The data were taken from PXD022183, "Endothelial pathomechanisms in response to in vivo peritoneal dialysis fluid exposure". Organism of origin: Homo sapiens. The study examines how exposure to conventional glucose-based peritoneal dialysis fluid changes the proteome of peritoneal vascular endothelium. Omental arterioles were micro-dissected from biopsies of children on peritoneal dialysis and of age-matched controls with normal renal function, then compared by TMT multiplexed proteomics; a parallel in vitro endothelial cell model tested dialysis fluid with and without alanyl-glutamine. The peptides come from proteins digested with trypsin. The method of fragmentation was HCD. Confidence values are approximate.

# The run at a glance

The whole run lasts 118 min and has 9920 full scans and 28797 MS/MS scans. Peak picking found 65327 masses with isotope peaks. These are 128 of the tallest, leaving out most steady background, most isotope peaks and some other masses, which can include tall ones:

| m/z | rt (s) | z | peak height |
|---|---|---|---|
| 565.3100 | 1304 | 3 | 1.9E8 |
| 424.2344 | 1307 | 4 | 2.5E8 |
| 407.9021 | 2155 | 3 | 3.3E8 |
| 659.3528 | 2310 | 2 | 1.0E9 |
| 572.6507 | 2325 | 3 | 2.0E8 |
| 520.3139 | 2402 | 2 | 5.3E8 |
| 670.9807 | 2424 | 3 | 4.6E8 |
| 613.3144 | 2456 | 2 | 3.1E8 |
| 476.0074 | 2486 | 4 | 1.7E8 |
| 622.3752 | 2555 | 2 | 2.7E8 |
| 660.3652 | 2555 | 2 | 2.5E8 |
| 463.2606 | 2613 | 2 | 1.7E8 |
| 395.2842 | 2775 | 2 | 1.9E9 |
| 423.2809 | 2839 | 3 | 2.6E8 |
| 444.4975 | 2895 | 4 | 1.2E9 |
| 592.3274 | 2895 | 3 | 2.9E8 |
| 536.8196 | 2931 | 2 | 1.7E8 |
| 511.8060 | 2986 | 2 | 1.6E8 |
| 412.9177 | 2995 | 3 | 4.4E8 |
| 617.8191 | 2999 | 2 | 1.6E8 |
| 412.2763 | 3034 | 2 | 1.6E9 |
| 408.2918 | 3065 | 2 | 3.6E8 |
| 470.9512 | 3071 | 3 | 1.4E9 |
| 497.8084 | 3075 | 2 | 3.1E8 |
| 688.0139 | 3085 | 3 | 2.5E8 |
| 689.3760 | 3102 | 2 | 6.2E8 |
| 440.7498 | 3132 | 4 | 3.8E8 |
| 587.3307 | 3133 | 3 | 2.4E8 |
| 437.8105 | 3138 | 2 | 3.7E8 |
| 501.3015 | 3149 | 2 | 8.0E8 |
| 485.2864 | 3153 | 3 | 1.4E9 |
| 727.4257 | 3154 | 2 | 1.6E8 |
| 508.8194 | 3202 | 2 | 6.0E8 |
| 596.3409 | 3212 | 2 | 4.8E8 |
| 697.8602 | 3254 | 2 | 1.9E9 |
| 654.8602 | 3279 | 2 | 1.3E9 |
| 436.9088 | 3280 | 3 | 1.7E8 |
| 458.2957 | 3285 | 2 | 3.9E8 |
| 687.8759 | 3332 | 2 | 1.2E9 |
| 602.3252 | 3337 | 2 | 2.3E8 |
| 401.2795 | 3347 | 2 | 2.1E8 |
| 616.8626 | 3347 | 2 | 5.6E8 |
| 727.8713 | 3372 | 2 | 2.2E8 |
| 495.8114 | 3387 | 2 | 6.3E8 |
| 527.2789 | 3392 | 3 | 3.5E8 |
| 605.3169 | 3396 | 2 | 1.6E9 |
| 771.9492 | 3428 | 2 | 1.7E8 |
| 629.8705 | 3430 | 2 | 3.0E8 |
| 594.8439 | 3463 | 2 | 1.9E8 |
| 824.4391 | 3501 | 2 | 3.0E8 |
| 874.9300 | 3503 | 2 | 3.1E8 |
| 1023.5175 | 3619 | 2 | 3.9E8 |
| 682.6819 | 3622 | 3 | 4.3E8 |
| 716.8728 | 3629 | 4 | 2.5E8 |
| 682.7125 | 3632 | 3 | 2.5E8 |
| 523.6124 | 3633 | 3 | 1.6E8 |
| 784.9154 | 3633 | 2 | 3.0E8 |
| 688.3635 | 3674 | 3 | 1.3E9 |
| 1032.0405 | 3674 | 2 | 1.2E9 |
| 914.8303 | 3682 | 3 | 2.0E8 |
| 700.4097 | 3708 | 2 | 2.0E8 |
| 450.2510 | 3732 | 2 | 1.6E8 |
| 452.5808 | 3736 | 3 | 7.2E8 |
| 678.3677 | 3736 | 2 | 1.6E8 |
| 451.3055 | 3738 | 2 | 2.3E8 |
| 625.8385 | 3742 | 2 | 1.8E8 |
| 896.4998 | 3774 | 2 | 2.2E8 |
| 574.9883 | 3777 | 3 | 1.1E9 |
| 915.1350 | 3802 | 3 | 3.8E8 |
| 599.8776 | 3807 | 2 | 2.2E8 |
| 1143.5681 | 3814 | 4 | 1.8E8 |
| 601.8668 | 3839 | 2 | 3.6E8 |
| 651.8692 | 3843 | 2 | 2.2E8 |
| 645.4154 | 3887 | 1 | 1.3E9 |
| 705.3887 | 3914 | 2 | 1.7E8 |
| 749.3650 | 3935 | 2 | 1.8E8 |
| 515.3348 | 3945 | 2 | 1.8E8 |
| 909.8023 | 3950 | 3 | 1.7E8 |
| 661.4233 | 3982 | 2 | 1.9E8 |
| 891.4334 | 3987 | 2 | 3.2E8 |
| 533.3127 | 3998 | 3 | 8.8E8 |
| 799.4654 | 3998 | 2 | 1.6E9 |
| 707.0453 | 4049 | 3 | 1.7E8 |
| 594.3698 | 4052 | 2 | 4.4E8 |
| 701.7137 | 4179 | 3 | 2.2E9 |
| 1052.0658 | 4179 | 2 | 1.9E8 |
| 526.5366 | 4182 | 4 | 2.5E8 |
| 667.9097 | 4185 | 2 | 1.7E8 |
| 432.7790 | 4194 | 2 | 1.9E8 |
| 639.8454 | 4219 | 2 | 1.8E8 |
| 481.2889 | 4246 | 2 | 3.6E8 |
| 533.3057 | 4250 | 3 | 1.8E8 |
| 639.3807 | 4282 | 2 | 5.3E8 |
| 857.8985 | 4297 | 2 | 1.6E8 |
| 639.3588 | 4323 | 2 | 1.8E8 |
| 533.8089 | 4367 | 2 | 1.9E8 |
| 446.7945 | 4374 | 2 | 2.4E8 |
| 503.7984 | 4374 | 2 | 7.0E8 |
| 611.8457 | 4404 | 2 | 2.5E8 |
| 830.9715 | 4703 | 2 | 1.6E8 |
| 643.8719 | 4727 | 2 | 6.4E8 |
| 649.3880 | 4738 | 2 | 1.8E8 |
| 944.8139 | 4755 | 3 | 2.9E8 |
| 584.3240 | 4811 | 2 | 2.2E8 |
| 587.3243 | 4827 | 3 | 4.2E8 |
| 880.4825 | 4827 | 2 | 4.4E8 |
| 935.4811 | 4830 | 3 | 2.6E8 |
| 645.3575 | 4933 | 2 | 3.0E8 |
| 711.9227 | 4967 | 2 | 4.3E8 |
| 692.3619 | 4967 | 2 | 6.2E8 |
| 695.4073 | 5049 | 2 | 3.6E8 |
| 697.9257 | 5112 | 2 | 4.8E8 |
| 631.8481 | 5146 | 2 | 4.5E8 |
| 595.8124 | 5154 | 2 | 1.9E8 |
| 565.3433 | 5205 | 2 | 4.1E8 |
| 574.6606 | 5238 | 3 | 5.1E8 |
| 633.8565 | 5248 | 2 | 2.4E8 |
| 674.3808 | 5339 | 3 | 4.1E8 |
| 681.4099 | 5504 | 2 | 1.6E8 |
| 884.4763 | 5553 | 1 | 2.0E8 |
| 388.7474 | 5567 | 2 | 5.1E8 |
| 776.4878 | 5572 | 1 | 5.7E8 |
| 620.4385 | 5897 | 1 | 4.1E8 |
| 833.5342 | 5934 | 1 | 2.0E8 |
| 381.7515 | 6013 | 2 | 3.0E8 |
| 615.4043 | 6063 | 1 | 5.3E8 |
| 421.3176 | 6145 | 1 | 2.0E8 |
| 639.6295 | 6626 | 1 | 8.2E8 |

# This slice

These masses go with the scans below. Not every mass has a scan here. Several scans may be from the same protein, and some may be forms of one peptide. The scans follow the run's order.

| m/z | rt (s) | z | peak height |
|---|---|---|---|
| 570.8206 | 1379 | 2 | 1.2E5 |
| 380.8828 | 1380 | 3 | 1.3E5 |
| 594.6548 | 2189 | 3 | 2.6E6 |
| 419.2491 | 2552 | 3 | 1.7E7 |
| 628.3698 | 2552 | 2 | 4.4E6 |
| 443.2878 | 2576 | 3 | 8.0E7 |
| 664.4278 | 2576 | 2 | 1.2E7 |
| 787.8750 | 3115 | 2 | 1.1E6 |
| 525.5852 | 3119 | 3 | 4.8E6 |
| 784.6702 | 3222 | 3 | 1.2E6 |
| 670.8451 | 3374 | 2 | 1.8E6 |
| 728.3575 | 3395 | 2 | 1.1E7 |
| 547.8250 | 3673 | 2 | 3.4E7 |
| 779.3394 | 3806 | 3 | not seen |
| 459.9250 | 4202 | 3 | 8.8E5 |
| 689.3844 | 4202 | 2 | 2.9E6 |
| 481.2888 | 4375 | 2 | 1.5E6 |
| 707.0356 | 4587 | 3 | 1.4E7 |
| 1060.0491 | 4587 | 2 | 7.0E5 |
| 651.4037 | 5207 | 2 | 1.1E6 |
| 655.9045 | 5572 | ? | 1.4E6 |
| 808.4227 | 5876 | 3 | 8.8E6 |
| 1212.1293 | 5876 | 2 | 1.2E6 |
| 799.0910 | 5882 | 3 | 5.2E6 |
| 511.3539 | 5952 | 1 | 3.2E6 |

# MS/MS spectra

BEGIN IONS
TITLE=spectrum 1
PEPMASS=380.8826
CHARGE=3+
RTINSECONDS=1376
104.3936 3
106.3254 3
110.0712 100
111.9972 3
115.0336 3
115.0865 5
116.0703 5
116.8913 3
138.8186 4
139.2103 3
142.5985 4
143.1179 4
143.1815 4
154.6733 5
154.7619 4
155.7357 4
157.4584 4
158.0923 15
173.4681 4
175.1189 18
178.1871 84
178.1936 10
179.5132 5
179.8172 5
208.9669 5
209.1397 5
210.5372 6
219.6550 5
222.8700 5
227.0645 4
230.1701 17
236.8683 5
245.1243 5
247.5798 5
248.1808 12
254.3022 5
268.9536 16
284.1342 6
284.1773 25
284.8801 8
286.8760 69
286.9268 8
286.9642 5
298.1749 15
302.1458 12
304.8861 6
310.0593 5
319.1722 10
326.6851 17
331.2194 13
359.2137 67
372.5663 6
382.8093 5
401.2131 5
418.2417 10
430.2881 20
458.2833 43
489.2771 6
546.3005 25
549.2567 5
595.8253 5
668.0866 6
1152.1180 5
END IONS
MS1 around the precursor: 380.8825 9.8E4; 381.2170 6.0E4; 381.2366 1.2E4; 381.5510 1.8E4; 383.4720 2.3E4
Likeliest peptide: (tmt)-EVHGAVGSR, very strong, 99%
Fragment ions:
110.0712: imm(H)
158.0923: y1-NH3
175.1189: y1
230.1701: whole tag
245.1243: y2-NH3
298.1749: b3(2+)
302.1458: y3-NH3
319.1722: y3
326.6851: b4(2+)
331.2194: a1
359.2137: b1
401.2131: y4-NH3
418.2417: y4
430.2881: a2
458.2833: b2
489.2771: y5
546.3005: y6

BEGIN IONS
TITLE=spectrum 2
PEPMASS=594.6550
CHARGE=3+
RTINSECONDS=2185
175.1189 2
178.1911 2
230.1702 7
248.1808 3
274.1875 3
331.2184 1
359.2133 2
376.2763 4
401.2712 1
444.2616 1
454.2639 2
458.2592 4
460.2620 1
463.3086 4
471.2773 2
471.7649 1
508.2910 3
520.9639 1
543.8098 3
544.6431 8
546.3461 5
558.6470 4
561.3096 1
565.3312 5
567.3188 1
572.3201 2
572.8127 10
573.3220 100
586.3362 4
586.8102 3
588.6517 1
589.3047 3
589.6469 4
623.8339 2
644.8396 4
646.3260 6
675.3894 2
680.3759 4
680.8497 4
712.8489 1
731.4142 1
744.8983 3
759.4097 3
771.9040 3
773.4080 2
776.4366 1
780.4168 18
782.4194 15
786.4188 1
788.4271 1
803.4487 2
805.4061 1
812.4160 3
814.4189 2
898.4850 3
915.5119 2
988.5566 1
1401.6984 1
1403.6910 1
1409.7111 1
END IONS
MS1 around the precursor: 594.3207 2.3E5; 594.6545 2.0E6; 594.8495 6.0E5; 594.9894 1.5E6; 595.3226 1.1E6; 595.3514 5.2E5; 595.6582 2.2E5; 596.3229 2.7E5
Likeliest peptide: (tmt)-ETEGLRQEM(ox)SK(tmt), strong, 90%
Fragment ions:
230.1702: whole tag
331.2184: a1
359.2133: b1
376.2763: y1
458.2592: b6(2+)
460.2620: b2
463.3086: y2
546.3461: y3-CH4SO
561.3096: a3
573.3220: p-CH4SO(3+)
586.8102: b8(2+)
588.6517: p-H2O(3+)
589.3047: b3
646.3260: b4
675.3894: y4-CH4SO
731.4142: a5
759.4097: b5
803.4487: y5-CH4SO
898.4850: b6-NH3
915.5119: b6

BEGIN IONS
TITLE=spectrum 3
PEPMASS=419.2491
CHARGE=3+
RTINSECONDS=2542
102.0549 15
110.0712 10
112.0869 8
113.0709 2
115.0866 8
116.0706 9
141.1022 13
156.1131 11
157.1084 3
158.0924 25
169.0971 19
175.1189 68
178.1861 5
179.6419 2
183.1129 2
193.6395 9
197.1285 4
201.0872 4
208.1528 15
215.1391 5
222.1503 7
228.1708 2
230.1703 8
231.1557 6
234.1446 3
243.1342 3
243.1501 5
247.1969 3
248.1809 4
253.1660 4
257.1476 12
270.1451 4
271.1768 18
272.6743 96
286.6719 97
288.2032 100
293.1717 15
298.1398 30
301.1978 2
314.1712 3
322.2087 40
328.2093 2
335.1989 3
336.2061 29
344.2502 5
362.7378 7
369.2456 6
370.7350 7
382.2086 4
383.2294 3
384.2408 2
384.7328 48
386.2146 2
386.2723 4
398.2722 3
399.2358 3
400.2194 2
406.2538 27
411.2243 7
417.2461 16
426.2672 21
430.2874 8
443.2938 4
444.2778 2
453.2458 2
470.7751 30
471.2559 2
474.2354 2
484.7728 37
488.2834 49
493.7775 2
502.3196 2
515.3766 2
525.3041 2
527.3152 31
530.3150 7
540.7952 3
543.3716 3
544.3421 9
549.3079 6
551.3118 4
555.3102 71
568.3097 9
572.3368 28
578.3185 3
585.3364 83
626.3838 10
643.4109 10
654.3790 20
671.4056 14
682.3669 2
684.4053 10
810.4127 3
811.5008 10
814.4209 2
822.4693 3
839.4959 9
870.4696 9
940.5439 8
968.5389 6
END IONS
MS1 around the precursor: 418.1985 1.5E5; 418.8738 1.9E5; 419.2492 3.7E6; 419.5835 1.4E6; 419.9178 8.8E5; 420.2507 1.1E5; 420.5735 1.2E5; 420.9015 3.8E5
Likeliest peptide: (tmt)-RGEVPAELR, very strong, 99%
Fragment ions:
102.0549: imm(E)
112.0869: imm(R-NH3)
141.1022: internal-PA-CO
157.1084: y1-H2O
158.0924: y1-NH3
169.0971: internal-PA
175.1189: y1
193.6395: b1(2+)
197.1285: internal-VP
201.0872: internal-AE
215.1391: internal-EL-CO
222.1503: b2(2+)
230.1703: whole tag
243.1342: internal-EL
271.1768: y2-NH3
286.6719: b3(2+)
288.2032: y2
293.1717: y5(2+)
298.1398: internal-PAE
314.1712: internal-AEL
336.2061: b4(2+)
384.7328: b5(2+)
386.2723: b1
399.2358: y3-H2O
400.2194: y3-NH3
411.2243: internal-PAEL
417.2461: y3
426.2672: b2-NH3
443.2938: b2
471.2559: y4-NH3
484.7728: b7(2+)
488.2834: y4
544.3421: a3
555.3102: b3-NH3
568.3097: y5-NH3
572.3368: b3
585.3364: y5
643.4109: a4
654.3790: b4-NH3
671.4056: b4
684.4053: y6
811.5008: a6
822.4693: b6-NH3
839.4959: b6
870.4696: y8
940.5439: a7
968.5389: b7

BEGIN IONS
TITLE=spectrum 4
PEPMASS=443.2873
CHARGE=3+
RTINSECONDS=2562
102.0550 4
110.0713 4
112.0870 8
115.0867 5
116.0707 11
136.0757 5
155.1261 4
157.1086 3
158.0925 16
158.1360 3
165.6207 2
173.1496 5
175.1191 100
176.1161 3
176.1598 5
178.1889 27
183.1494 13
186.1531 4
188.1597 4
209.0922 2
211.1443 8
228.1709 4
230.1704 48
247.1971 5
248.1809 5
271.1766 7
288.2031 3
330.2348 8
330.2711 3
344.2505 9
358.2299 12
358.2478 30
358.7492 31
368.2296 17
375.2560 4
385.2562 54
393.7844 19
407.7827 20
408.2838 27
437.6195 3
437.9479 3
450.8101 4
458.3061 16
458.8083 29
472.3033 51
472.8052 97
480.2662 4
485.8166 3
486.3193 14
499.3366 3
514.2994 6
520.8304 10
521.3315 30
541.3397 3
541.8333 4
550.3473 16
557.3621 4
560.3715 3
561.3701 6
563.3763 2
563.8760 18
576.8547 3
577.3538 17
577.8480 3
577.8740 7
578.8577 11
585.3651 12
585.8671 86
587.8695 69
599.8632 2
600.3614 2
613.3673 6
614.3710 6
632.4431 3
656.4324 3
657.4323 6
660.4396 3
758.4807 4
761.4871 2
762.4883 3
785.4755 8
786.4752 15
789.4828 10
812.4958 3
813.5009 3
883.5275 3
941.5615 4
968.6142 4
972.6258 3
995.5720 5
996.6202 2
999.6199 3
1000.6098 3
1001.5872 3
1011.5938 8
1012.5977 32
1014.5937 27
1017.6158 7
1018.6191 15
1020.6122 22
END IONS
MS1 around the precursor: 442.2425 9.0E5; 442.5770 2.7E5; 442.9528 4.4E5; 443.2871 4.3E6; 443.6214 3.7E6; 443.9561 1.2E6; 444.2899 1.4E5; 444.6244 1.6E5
Likeliest peptide: (tmt)-QK(tmt)VEPLR, very strong, 99%
Fragment ions:
102.0550: imm(E)
112.0870: imm(R-NH3)
157.1086: y1-H2O
158.0925: y1-NH3
175.1191: y1
230.1704: whole tag
271.1766: y2-NH3
288.2031: y2
330.2348: a1
358.2299: b1
358.2478: b2(2+)
368.2296: y3-NH3
385.2562: y3
407.7827: b3(2+)
472.3033: b4(2+)
485.8166: y6(2+)
514.2994: y4
520.8304: b5(2+)
613.3673: y5

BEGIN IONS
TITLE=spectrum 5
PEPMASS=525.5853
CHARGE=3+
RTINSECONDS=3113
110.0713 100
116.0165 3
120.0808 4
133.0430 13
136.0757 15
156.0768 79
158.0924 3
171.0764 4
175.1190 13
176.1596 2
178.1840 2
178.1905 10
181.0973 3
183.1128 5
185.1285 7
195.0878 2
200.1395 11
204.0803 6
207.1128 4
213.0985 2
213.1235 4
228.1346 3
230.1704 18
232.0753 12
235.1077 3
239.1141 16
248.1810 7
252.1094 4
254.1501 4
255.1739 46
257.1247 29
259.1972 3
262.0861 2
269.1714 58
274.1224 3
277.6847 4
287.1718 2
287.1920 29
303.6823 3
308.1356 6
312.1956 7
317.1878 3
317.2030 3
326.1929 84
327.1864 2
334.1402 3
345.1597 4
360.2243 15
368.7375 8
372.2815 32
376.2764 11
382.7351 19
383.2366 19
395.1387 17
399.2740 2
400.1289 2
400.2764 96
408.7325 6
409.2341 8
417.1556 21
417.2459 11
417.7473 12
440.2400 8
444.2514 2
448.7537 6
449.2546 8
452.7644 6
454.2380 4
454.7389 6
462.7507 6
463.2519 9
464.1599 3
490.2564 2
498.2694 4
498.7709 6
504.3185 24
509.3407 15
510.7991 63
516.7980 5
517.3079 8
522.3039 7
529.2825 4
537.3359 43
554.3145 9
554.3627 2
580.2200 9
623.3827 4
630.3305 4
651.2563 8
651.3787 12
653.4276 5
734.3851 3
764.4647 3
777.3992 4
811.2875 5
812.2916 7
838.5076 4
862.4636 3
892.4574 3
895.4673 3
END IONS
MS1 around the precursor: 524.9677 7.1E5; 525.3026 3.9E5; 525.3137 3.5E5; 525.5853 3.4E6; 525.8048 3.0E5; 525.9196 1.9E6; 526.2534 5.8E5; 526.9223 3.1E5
Likeliest peptide: (tmt)-GLHNLC(cam)AYC(cam)TH, very strong, 99%
Fragment ions:
110.0713: imm(H)
133.0430: imm(C(cam))
136.0757: imm(Y)
156.0768: y1
200.1395: internal-NL-CO
204.0803: internal-C(cam)A-CO
207.1128: internal-AY-CO
228.1346: internal-NL
230.1704: whole tag
232.0753: internal-C(cam)A
235.1077: internal-AY
239.1141: y2-H2O
252.1094: internal-HN
257.1247: y2
259.1972: a1
262.0861: internal-C(cam)T
269.1714: b3(2+)
274.1224: internal-LC(cam)
287.1920: b1
317.1878: b4-H2O(2+)
326.1929: b4(2+)
345.1597: internal-LC(cam)A
372.2815: a2
382.7351: b5(2+)
395.1387: internal-C(cam)AY
400.2764: b2
417.1556: y3
454.2380: b6-NH3(2+)
462.7507: b6(2+)
498.2694: b7(2+)
509.3407: a3
537.3359: b3
580.2200: y4
623.3827: a4
651.2563: y5
651.3787: b4
764.4647: b5
811.2875: y6

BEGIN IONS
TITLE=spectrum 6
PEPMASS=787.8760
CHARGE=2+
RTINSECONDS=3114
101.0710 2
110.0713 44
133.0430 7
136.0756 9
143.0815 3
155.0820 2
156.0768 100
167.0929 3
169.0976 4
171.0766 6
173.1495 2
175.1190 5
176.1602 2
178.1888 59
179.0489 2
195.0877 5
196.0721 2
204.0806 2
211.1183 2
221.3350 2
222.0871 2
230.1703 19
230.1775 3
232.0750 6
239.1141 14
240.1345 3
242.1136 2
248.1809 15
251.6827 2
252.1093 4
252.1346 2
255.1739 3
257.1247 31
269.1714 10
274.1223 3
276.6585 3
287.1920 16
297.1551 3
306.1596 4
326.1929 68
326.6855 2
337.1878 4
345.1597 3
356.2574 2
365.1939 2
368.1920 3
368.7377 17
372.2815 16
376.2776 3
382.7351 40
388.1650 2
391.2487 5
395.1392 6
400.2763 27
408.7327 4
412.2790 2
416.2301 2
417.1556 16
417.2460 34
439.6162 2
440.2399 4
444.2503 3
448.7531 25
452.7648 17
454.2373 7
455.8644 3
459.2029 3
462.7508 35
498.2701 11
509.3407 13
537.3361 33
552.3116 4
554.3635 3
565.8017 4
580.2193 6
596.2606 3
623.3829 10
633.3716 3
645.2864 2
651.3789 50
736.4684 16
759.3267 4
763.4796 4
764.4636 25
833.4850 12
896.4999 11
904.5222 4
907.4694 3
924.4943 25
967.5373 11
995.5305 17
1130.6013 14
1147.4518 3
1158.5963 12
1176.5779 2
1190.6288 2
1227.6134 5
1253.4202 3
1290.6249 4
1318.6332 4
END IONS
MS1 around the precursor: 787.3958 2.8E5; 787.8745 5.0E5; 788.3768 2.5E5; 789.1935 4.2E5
The same neutral mass as scan 5, in a different charge state and at about the same time. Recurring here: scan 5's b5, b5(2+), b6(2+), b7(2+), y1, y2, y3 and y4.
Likeliest peptide: (tmt)-GLHNLC(cam)AYC(cam)TH, very strong, 99%
Fragment ions:
110.0713: imm(H)
133.0430: imm(C(cam))
136.0756: imm(Y)
156.0768: y1
204.0806: internal-C(cam)A-CO
230.1703: whole tag
232.0750: internal-C(cam)A
239.1141: y2-H2O
252.1093: internal-HN
257.1247: y2
274.1223: internal-LC(cam)
287.1920: b1
345.1597: internal-LC(cam)A
365.1939: internal-LHN
372.2815: a2
382.7351: b5(2+)
388.1650: internal-NLC(cam)
395.1392: internal-C(cam)AY
400.2763: b2
417.1556: y3
454.2373: b6-NH3(2+)
459.2029: internal-NLC(cam)A
462.7508: b6(2+)
498.2701: b7(2+)
509.3407: a3
537.3361: b3
580.2193: y4
623.3829: a4
633.3716: b4-H2O
651.3789: b4
736.4684: a5
764.4636: b5
896.4999: a6
907.4694: b6-NH3
924.4943: b6
967.5373: a7
995.5305: b7
1130.6013: a8
1158.5963: b8
1290.6249: a9
1318.6332: b9

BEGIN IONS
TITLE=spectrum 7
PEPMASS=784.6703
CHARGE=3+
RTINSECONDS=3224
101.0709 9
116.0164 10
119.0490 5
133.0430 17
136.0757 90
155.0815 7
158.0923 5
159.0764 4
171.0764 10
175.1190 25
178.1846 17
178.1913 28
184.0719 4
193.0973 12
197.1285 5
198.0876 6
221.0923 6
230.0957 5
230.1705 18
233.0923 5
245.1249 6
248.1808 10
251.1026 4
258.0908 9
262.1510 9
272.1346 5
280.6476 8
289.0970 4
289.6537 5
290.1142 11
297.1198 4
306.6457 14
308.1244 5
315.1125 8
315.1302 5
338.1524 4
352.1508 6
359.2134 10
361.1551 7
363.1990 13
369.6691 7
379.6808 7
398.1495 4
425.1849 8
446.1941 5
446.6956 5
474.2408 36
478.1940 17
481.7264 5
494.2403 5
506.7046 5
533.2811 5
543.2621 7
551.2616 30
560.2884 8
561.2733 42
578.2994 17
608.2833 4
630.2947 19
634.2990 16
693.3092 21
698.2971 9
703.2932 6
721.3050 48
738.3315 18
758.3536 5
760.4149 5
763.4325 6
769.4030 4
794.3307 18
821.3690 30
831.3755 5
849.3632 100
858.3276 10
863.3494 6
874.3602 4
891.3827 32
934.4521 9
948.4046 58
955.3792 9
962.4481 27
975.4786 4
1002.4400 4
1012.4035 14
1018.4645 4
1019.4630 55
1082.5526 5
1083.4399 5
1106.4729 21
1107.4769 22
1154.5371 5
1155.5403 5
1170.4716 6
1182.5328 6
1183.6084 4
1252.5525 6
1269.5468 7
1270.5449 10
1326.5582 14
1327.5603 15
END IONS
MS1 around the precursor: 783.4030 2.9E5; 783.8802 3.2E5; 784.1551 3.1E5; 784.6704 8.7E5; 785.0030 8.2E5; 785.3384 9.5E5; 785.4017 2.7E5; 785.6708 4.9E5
Likeliest peptide: (tmt)-EDSC(cam)QLGYSAGPC(cam)M(ox)GMTSR, very strong, 99%
Fragment ions:
101.0709: imm(Q)
133.0430: imm(C(cam))
136.0757: imm(Y)
155.0815: internal-GP
158.0923: y1-NH3
159.0764: internal-SA
175.1190: y1
193.0973: internal-GY-CO
221.0923: internal-GY
230.0957: internal-PC(cam)-CO
230.1705: whole tag
233.0923: internal-YS-H2O
245.1249: y2-NH3
251.1026: internal-YS
258.0908: internal-PC(cam)
262.1510: y2
289.0970: internal-C(cam)Q
290.1142: internal-GYS-H2O
308.1244: internal-GYS
315.1125: internal-GPC(cam)
359.2134: b1
363.1990: y3
446.1941: y8-CH4SO(2+)
446.6956: y8-CH4SO(2+) 13C
474.2408: b2
478.1940: y8(2+)
494.2403: y4
506.7046: y9(2+)
533.2811: a3
543.2621: b3-H2O
551.2616: y5
561.2733: b3
634.2990: y6-CH4SO
693.3092: a4
698.2971: y6
703.2932: b4-H2O
721.3050: b4
794.3307: y7-CH4SO
821.3690: a5
849.3632: b5
858.3276: y7
891.3827: y8-CH4SO
934.4521: a6
948.4046: y9-CH4SO
955.3792: y8
962.4481: b6
1002.4400: b7-NH3
1012.4035: y9
1019.4630: b7
1083.4399: y10
1106.4729: y11-CH4SO
1107.4769: y11-CH4SO 13C
1154.5371: a8
1155.5403: a8 13C
1170.4716: y11
1182.5328: b8
1326.5582: y13-CH4SO
1327.5603: y13-CH4SO 13C

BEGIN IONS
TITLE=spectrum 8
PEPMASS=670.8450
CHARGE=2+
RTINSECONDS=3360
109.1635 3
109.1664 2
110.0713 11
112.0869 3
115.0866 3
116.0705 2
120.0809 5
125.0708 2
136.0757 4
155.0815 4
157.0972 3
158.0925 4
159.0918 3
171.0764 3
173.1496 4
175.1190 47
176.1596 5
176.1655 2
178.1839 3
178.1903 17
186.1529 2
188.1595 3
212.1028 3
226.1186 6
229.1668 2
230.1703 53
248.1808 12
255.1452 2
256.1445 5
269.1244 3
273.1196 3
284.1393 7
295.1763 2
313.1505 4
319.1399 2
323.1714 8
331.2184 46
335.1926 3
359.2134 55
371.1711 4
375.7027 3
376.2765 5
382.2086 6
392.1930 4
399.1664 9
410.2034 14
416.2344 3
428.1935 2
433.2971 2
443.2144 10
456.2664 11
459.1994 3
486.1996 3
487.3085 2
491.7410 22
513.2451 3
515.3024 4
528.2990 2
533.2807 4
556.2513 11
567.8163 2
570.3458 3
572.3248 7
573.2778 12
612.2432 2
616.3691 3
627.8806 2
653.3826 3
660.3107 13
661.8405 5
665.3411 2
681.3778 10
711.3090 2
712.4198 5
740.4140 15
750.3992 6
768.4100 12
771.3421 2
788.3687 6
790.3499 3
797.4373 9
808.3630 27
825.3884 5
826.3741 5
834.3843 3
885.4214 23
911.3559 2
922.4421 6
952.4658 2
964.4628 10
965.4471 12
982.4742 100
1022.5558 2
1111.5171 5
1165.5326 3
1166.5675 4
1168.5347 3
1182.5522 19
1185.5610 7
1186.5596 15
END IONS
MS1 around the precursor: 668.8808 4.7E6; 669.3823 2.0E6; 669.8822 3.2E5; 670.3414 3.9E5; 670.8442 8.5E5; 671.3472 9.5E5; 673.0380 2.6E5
Likeliest peptide: (tmt)-EPPQSPWDR, very strong, 99%
Fragment ions:
112.0869: imm(R-NH3)
158.0925: y1-NH3
159.0918: imm(W)
175.1190: y1
226.1186: internal-PQ
230.1703: whole tag
256.1445: internal-PW-CO
273.1196: y2-NH3
284.1393: internal-PW
313.1505: internal-PQS
323.1714: internal-PPQ
331.2184: a1
359.2134: b1
371.1711: internal-SPW
399.1664: internal-PWD
410.2034: internal-PPQS
443.2144: y7(2+)
456.2664: b2
459.1994: y3-NH3
486.1996: internal-SPWD
491.7410: y8(2+)
556.2513: y4-NH3
573.2778: y4
653.3826: a4
660.3107: y5
661.8405: p-H2O(2+)
681.3778: b4
711.3090: internal-PQSPWD
740.4140: a5
750.3992: b5-H2O
768.4100: b5
771.3421: y6-NH3
788.3687: y6
885.4214: y7
964.4628: y8-H2O
965.4471: y8-NH3
982.4742: y8
1166.5675: b8

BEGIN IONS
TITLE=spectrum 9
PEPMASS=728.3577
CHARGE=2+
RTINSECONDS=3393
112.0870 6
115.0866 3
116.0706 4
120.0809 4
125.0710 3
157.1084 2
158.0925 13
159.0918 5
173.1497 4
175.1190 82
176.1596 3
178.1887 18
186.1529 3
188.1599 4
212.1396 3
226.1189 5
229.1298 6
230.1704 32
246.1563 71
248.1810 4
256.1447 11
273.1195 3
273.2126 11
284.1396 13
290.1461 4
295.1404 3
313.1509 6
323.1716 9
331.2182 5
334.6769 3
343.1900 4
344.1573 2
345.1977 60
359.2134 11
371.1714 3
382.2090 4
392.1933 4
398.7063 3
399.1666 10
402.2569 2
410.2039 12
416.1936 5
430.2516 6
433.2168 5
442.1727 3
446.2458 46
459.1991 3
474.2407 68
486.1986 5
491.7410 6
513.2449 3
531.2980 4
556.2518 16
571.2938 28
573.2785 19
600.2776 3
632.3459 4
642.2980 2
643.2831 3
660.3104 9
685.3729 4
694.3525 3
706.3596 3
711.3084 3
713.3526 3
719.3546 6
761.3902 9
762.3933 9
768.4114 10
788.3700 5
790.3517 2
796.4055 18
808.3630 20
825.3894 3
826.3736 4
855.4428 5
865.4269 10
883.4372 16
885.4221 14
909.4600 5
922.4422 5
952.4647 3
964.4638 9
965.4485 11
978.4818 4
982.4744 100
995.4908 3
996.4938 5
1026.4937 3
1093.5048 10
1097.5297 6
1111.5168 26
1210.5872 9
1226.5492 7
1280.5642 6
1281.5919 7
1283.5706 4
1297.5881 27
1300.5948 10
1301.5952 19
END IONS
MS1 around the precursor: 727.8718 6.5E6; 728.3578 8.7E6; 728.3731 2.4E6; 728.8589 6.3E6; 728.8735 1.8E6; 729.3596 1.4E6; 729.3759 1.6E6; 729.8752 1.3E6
Relative to scan 8, the neutral mass is about 115.03 Da heavier. Shared peaks include that scan's y1, y4, y5, y6, y7, y8 and y8(2+). Shifted by that mass: scan 8's b1 to 474.2407 (b2 here), b2 to 571.2938 (b3 here), b4 to 796.4055 (b5 here), b5 to 883.4372 (b6 here), b8 to 1281.5919 (b9 here).
Likeliest peptide: (tmt)-DEPPQSPWDR, very strong, 99%
Fragment ions:
112.0870: imm(R-NH3)
157.1084: y1-H2O
158.0925: y1-NH3
159.0918: imm(W)
175.1190: y1
226.1189: internal-PQ
230.1704: whole tag
256.1447: internal-PW-CO
273.1195: y2-NH3
284.1396: internal-PW
290.1461: y2
295.1404: internal-PQS-H2O
313.1509: internal-PQS
323.1716: internal-PPQ
345.1977: b1
371.1714: internal-SPW
399.1666: internal-PWD
410.2039: internal-PPQS
446.2458: a2
459.1991: y3-NH3
474.2407: b2
486.1986: internal-SPWD
491.7410: y8(2+)
571.2938: b3
573.2785: y4
642.2980: y5-H2O
643.2831: y5-NH3
660.3104: y5
711.3084: internal-PQSPWD
719.3546: p-H2O(2+)
768.4114: a5
788.3700: y6
796.4055: b5
855.4428: a6
865.4269: b6-H2O
883.4372: b6
885.4221: y7
964.4638: y8-H2O
965.4485: y8-NH3
982.4744: y8
1093.5048: y9-H2O
1111.5168: y9
1281.5919: b9

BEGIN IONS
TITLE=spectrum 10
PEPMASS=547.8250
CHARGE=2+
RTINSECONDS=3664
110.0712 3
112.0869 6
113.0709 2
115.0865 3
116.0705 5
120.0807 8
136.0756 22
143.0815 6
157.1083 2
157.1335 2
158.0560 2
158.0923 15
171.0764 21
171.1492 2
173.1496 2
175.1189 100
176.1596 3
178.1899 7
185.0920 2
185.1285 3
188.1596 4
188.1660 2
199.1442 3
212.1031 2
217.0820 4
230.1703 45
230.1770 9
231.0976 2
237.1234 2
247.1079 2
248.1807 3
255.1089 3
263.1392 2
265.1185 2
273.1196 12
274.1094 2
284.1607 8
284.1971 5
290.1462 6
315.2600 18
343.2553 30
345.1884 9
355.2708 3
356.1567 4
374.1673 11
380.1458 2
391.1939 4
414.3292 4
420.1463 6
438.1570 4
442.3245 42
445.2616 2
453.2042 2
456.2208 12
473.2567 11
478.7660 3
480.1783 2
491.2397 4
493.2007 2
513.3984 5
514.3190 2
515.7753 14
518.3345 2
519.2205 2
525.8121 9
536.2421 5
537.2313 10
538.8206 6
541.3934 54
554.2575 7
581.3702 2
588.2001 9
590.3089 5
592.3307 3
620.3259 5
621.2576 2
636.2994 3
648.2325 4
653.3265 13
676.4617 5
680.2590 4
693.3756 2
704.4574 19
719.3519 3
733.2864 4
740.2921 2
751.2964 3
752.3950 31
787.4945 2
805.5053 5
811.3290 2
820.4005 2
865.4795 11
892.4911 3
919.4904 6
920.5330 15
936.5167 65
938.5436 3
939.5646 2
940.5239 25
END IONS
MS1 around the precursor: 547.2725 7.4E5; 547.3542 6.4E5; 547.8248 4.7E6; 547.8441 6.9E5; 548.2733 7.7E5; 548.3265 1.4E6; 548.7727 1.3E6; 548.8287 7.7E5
Likeliest peptide: (tmt)-IVVYTDR, very strong, 99%
Fragment ions:
112.0869: imm(R-NH3)
136.0756: imm(Y)
157.1083: y1-H2O
158.0923: y1-NH3
171.1492: internal-VV-CO
175.1189: y1
199.1442: internal-VV
217.0820: internal-TD
230.1703: whole tag
237.1234: internal-YT-CO
247.1079: internal-YT-H2O
263.1392: internal-VY
265.1185: internal-YT
273.1196: y2-NH3
290.1462: y2
315.2600: a1
343.2553: b1
374.1673: y3-NH3
380.1458: internal-YTD
391.1939: y3
414.3292: a2
442.3245: b2
513.3984: a3
536.2421: y4-H2O
537.2313: y4-NH3
538.8206: p-H2O(2+)
541.3934: b3
554.2575: y4
636.2994: y5-NH3
653.3265: y5
676.4617: a4
704.4574: b4
752.3950: y6
787.4945: b5-H2O
805.5053: b5
920.5330: b6

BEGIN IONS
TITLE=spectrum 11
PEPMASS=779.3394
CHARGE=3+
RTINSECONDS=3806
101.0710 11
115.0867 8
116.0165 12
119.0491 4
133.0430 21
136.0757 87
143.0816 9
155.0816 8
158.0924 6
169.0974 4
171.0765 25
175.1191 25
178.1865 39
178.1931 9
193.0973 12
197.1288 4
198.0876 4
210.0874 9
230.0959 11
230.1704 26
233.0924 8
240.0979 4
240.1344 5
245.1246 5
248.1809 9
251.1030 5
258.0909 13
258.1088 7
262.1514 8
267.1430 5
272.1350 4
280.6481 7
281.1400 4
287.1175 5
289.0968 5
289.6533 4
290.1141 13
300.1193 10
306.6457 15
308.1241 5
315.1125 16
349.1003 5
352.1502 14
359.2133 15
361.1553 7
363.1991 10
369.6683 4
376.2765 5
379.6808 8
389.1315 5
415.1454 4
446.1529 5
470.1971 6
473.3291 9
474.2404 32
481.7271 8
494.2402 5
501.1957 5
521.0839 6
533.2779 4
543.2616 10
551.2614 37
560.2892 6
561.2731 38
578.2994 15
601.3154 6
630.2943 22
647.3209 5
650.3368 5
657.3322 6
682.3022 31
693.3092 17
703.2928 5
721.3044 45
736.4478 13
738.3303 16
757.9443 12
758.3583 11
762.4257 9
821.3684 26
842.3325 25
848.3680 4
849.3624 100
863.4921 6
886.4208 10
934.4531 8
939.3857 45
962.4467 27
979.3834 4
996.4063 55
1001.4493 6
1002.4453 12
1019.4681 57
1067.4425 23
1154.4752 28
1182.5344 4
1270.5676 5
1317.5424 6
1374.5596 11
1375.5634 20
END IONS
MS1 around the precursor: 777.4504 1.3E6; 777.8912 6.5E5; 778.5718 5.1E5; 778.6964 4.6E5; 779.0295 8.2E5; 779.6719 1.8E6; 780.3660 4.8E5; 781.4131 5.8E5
Compared with scan 7, this peptide measures about 15.99 Da lighter. Shared peaks include that scan's b6, b7, b8, y1, y2, y3, y4 and y5. Moved by the same mass, divided by the ion's charge: scan 7's y6 to 682.3022, y7 to 842.3325, y8 to 939.3857, y8(2+) to 470.1971, y9 to 996.4063.
Likeliest peptide: (tmt)-EDSC(cam)QLGYSAGPC(cam)MGMTSR, very strong, 99%
Fragment ions:
101.0710: imm(Q)
133.0430: imm(C(cam))
136.0757: imm(Y)
155.0816: internal-GP
158.0924: y1-NH3
175.1191: y1
230.0959: internal-PC(cam)-CO
230.1704: whole tag
233.0924: internal-YS-H2O
245.1246: y2-NH3
251.1030: internal-YS
258.0909: internal-PC(cam)
262.1514: y2
289.0968: internal-C(cam)Q
290.1141: internal-GYS-H2O
308.1241: internal-GYS
315.1125: internal-GPC(cam)
349.1003: internal-C(cam)MG
359.2133: b1
363.1991: y3
389.1315: internal-PC(cam)M
446.1529: internal-GPC(cam)M
470.1971: y8(2+)
474.2404: b2
494.2402: y4
533.2779: a3
543.2616: b3-H2O
551.2614: y5
561.2731: b3
682.3022: y6
693.3092: a4
703.2928: b4-H2O
721.3044: b4
821.3684: a5
842.3325: y7
849.3624: b5
934.4531: a6
939.3857: y8
962.4467: b6
979.3834: y9-NH3
996.4063: y9
1001.4493: b7-H2O
1002.4453: b7-NH3
1019.4681: b7
1067.4425: y10
1154.4752: y11
1182.5344: b8
1317.5424: y12
1374.5596: y13

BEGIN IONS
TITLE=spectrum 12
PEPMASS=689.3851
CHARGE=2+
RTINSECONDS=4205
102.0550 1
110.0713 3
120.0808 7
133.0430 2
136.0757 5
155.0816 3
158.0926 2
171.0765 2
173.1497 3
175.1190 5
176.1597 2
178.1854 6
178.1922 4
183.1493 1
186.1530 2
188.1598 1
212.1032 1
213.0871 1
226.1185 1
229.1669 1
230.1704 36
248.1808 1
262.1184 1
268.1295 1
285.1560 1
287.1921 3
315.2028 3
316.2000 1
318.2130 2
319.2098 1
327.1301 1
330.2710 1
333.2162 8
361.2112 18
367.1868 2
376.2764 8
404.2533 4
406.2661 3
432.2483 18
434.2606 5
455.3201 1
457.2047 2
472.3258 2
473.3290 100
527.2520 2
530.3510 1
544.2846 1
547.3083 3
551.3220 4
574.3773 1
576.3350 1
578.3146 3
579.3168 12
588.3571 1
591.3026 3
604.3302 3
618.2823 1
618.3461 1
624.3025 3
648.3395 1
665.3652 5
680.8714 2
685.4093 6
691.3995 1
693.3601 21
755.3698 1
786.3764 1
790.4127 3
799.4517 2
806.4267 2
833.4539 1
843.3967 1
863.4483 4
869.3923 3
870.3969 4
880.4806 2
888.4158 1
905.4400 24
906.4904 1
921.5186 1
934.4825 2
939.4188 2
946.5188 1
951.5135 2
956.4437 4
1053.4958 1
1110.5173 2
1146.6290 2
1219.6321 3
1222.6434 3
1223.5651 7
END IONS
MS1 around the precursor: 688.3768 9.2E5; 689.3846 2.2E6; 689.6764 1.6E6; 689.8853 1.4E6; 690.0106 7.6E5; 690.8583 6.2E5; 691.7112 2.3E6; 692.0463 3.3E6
Likeliest peptide: (tmt)-MAFNPDPK(tmt), very strong, 99%
Fragment ions:
120.0808: imm(F)
212.1032: internal-NP
213.0871: internal-PD
230.1704: whole tag
262.1184: internal-FN
327.1301: internal-NPD
333.2162: a1
361.2112: b1
376.2764: y1
404.2533: a2
432.2483: b2
455.3201: y2-H2O
473.3290: y2
551.3220: a3
579.3168: b3
588.3571: y3
665.3652: a4
680.8714: p-NH3(2+)
685.4093: y4
693.3601: b4
790.4127: b5
799.4517: y5
888.4158: b6-NH3
905.4400: b6
946.5188: y6

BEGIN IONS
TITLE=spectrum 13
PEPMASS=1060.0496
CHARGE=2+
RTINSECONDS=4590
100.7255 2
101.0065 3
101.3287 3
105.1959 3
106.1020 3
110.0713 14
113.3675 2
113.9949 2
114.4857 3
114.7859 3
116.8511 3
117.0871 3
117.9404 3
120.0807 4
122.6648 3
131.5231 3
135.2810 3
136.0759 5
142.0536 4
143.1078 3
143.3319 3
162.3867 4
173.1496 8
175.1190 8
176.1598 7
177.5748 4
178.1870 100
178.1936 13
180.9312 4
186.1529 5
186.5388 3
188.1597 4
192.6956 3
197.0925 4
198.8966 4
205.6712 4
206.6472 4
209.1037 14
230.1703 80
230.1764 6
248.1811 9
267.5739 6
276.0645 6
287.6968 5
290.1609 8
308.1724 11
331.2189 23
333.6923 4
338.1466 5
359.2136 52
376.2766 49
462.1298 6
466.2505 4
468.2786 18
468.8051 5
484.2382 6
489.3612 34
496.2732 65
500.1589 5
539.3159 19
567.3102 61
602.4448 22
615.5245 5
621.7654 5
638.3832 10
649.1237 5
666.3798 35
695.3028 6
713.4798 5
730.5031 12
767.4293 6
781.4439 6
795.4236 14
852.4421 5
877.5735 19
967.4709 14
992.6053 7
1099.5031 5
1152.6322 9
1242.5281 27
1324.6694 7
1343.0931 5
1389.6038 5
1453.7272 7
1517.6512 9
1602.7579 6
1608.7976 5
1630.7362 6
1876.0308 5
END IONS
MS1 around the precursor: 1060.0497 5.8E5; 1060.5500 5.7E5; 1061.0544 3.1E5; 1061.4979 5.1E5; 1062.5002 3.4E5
Likeliest peptide: (tmt)-EHAVEGDC(cam)DFQLLK(tmt), very strong, 99%
Fragment ions:
110.0713: imm(H)
120.0807: imm(F)
209.1037: internal-HA
230.1703: whole tag
276.0645: internal-DC(cam)
308.1724: internal-HAV
331.2189: a1
359.2136: b1
376.2766: y1
462.1298: internal-EGDC(cam)
468.2786: a2
484.2382: b7(2+)
489.3612: y2
496.2732: b2
539.3159: a3
567.3102: b3
602.4448: y3
621.7654: b9(2+)
638.3832: a4
666.3798: b4
695.3028: b10(2+)
713.4798: y4-NH3
730.5031: y4
767.4293: a5
795.4236: b5
852.4421: b6
877.5735: y5
967.4709: b7
992.6053: y6
1152.6322: y7
1242.5281: b9
1324.6694: y9
1389.6038: b10
1453.7272: y10
1517.6512: b11
1630.7362: b12

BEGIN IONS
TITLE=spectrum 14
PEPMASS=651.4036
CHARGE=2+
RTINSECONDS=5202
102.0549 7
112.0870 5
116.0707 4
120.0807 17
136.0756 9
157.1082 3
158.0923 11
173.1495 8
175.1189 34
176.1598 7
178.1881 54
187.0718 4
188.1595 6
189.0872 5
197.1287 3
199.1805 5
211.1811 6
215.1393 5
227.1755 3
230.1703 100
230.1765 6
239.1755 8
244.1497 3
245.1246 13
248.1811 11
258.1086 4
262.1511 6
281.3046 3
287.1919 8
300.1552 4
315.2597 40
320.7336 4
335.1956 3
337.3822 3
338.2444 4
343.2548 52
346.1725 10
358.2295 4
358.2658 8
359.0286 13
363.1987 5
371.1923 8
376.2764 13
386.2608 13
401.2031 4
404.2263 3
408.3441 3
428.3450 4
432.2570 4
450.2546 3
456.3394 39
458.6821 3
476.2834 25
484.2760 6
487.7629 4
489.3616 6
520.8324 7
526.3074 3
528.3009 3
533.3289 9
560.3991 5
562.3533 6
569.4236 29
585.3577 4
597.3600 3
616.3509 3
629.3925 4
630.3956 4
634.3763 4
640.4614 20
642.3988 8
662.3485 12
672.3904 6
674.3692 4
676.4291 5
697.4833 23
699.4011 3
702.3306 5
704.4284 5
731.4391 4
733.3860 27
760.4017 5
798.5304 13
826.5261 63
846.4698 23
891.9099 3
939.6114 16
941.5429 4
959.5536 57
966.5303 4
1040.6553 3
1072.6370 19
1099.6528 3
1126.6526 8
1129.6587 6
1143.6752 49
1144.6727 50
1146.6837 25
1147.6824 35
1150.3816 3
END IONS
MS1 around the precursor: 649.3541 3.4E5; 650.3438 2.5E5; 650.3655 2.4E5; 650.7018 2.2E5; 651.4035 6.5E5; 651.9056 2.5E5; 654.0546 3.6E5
Likeliest peptide: (tmt)-ILLAGEITSR, very strong, 99%
Fragment ions:
102.0549: imm(E)
112.0870: imm(R-NH3)
157.1082: y1-H2O
158.0923: y1-NH3
175.1189: y1
187.0718: internal-GE
189.0872: internal-TS
197.1287: internal-IT-H2O
199.1805: internal-LL-CO
215.1393: internal-IT
227.1755: internal-LL
230.1703: whole tag
245.1246: y2-NH3
258.1086: internal-AGE
262.1511: y2
300.1552: internal-GEI
315.2597: a1
343.2548: b1
346.1725: y3-NH3
363.1987: y3
371.1923: internal-LAGE
401.2031: internal-GEIT
428.3450: a2
456.3394: b2
476.2834: y4
569.4236: b3
640.4614: b4
642.3988: p-H2O(2+)
662.3485: y6
697.4833: b5
733.3860: y7
798.5304: a6
826.5261: b6
846.4698: y8
939.6114: b7
941.5429: y9-H2O
959.5536: y9
1040.6553: b8

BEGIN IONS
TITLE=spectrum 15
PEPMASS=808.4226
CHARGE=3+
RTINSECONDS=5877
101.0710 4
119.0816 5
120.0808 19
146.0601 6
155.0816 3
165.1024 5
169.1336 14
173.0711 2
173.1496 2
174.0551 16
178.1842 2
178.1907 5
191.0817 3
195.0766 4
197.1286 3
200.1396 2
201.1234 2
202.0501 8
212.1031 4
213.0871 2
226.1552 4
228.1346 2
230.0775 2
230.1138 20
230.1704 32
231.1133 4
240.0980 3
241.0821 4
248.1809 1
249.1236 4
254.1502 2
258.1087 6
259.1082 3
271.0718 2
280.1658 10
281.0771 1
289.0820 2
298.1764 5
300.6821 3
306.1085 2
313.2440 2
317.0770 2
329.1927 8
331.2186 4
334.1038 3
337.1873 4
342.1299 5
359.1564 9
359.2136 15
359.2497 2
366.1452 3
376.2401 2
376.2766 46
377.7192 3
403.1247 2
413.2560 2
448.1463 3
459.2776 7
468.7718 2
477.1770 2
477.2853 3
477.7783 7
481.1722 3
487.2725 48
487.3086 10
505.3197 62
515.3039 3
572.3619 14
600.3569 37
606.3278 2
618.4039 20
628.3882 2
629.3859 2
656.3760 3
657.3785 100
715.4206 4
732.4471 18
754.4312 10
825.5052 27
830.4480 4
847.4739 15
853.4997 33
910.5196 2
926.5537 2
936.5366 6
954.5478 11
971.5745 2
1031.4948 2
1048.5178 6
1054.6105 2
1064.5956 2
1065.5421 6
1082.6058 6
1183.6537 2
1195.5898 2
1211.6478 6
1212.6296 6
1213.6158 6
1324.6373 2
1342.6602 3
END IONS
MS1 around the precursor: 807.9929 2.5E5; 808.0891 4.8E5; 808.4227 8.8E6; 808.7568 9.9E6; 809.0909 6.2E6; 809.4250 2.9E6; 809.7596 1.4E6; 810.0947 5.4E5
Likeliest peptide: (tmt)-EQLGPVTQEFW(diox)DNLEK(tmt), strong, 90%
Fragment ions:
101.0710: imm(Q)
120.0808: imm(F)
155.0816: internal-GP
169.1336: internal-PV-CO
197.1286: internal-PV
200.1396: internal-NL-CO
201.1234: internal-VT
212.1031: internal-TQ-H2O
228.1346: internal-NL
230.0775: internal-DN
230.1138: internal-TQ
230.1704: whole tag
240.0980: internal-QE-H2O
254.1502: internal-GPV
258.1087: internal-QE
280.1658: internal-PVT-H2O
298.1764: internal-PVT
306.1085: internal-W(diox)D-CO
331.2186: a1
334.1038: internal-W(diox)D
359.1564: internal-TQE
359.2136: b1
359.2497: y1-NH3
366.1452: internal-FW(diox)
376.2766: y1
448.1463: internal-W(diox)DN
459.2776: a2
481.1722: internal-FW(diox)D
487.2725: b2
487.3086: y2-H2O
505.3197: y2
572.3619: a3
600.3569: b3
618.4039: y3
629.3859: a4
657.3785: b4
715.4206: y4-NH3
732.4471: y4
754.4312: b5
825.5052: a6
830.4480: y5-NH3
847.4739: y5
853.4997: b6
926.5537: a7
936.5366: b7-H2O
954.5478: b7
1048.5178: y6-NH3
1054.6105: a8
1064.5956: b8-H2O
1065.5421: y6
1082.6058: b8
1183.6537: a9
1195.5898: y7-NH3
1211.6478: b9
1324.6373: y8-NH3

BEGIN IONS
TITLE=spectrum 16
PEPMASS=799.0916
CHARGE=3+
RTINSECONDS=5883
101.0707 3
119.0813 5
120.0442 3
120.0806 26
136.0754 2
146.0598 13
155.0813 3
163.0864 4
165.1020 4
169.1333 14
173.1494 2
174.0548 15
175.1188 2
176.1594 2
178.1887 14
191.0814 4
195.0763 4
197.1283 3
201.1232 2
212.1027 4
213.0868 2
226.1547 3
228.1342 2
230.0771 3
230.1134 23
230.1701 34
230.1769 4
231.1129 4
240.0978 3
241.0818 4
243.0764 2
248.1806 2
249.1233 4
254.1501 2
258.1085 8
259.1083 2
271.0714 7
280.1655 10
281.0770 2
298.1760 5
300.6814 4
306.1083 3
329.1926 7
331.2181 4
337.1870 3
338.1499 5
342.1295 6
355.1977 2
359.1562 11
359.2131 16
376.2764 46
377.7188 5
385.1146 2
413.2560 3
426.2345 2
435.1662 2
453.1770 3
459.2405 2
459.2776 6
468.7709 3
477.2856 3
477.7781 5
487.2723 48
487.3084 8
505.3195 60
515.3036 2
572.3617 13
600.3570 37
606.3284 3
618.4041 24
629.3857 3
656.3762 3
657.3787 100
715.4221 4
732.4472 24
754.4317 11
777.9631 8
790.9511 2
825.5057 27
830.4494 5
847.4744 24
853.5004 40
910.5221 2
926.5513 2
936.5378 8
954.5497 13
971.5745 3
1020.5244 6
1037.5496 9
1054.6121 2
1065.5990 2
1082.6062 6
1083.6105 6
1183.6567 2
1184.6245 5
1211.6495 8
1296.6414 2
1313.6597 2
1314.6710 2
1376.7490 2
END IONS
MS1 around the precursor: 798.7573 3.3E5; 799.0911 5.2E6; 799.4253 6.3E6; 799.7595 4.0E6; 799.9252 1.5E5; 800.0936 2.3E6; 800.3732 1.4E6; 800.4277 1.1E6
Compared with scan 15, this peptide measures about 27.99 Da lighter. Recurring here: that scan's b7, b8, b9, y1, y2, y3, y4 and y5. Moved by the same mass: that scan's y6 to 1037.5496.
Likeliest peptide: (tmt)-EQLGPVTQEFW(kyn)DNLEK(tmt), strong, 90%
Fragment ions:
101.0707: imm(Q)
120.0806: imm(F)
155.0813: internal-GP
169.1333: internal-PV-CO
197.1283: internal-PV
201.1232: internal-VT
212.1027: internal-TQ-H2O
228.1342: internal-NL
230.0771: internal-DN
230.1134: internal-TQ
230.1701: whole tag
240.0978: internal-QE-H2O
254.1501: internal-GPV
258.1085: internal-QE
280.1655: internal-PVT-H2O
298.1760: internal-PVT
306.1083: internal-W(kyn)D
331.2181: a1
338.1499: internal-FW(kyn)
355.1977: internal-GPVT
359.1562: internal-TQE
359.2131: b1
376.2764: y1
426.2345: internal-PVTQ
453.1770: internal-FW(kyn)D
459.2776: a2
487.2723: b2
487.3084: y2-H2O
505.3195: y2
572.3617: a3
600.3570: b3
618.4041: y3
629.3857: a4
657.3787: b4
715.4221: y4-NH3
732.4472: y4
754.4317: b5
825.5057: a6
830.4494: y5-NH3
847.4744: y5
853.5004: b6
926.5513: a7
936.5378: b7-H2O
954.5497: b7
1020.5244: y6-NH3
1037.5496: y6
1054.6121: a8
1082.6062: b8
1083.6105: b8 13C
1183.6567: a9
1184.6245: y7
1211.6495: b9
1296.6414: y8-NH3
1313.6597: y8
1314.6710: y8 13C

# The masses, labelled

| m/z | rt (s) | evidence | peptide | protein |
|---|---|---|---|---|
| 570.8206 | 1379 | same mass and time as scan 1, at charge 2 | (tmt)-EVHGAVGSR | MPZ |
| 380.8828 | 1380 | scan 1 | (tmt)-EVHGAVGSR | MPZ |
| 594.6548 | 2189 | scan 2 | (tmt)-ETEGLRQEM(ox)SK(tmt) | APOA1 |
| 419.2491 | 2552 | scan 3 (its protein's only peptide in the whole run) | (tmt)-RGEVPAELR | NSFL1C (rests on one peptide) |
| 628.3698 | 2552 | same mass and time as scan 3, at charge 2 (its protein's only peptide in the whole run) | (tmt)-RGEVPAELR | NSFL1C (rests on one peptide) |
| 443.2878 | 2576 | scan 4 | (tmt)-QK(tmt)VEPLR | APOA1 |
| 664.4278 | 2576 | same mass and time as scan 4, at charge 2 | (tmt)-QK(tmt)VEPLR | APOA1 |
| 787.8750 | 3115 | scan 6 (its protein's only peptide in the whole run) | (tmt)-GLHNLC(cam)AYC(cam)TH | MTX1 (rests on one peptide) |
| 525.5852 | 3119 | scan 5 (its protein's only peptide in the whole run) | (tmt)-GLHNLC(cam)AYC(cam)TH | MTX1 (rests on one peptide) |
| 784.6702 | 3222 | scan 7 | (tmt)-EDSC(cam)QLGYSAGPC(cam)M(ox)GMTSR | AMBP |
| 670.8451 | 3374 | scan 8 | (tmt)-EPPQSPWDR | APOA1 |
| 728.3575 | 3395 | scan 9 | (tmt)-DEPPQSPWDR | APOA1 |
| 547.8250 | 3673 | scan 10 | (tmt)-IVVYTDR | MPZ |
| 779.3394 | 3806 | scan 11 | (tmt)-EDSC(cam)QLGYSAGPC(cam)MGMTSR | AMBP |
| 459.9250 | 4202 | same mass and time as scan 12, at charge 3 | (tmt)-MAFNPDPK(tmt) | CPT2 |
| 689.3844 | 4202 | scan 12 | (tmt)-MAFNPDPK(tmt) | CPT2 |
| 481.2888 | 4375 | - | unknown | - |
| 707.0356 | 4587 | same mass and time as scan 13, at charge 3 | (tmt)-EHAVEGDC(cam)DFQLLK(tmt) | AHSG |
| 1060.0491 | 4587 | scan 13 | (tmt)-EHAVEGDC(cam)DFQLLK(tmt) | AHSG |
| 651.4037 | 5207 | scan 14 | (tmt)-ILLAGEITSR | MAT2A |
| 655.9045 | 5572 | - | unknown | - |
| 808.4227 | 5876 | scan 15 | (tmt)-EQLGPVTQEFW(diox)DNLEK(tmt) | APOA1 |
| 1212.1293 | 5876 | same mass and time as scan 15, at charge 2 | (tmt)-EQLGPVTQEFW(diox)DNLEK(tmt) | APOA1 |
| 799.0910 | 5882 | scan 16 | (tmt)-EQLGPVTQEFW(kyn)DNLEK(tmt) | APOA1 |
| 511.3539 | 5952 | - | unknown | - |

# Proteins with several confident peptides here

- Scans 1 and 10: 2 peptides of Myelin protein P0 (MPZ, P25189). These scans cover residues 30-45 of its 248 residues.
- Scans 2, 4, 8, 9, 15 and 16: 5 peptides of Apolipoprotein A-I (APOA1, P02647). These scans cover residues 25-34, 86-112 and 141-147 of its 267 residues.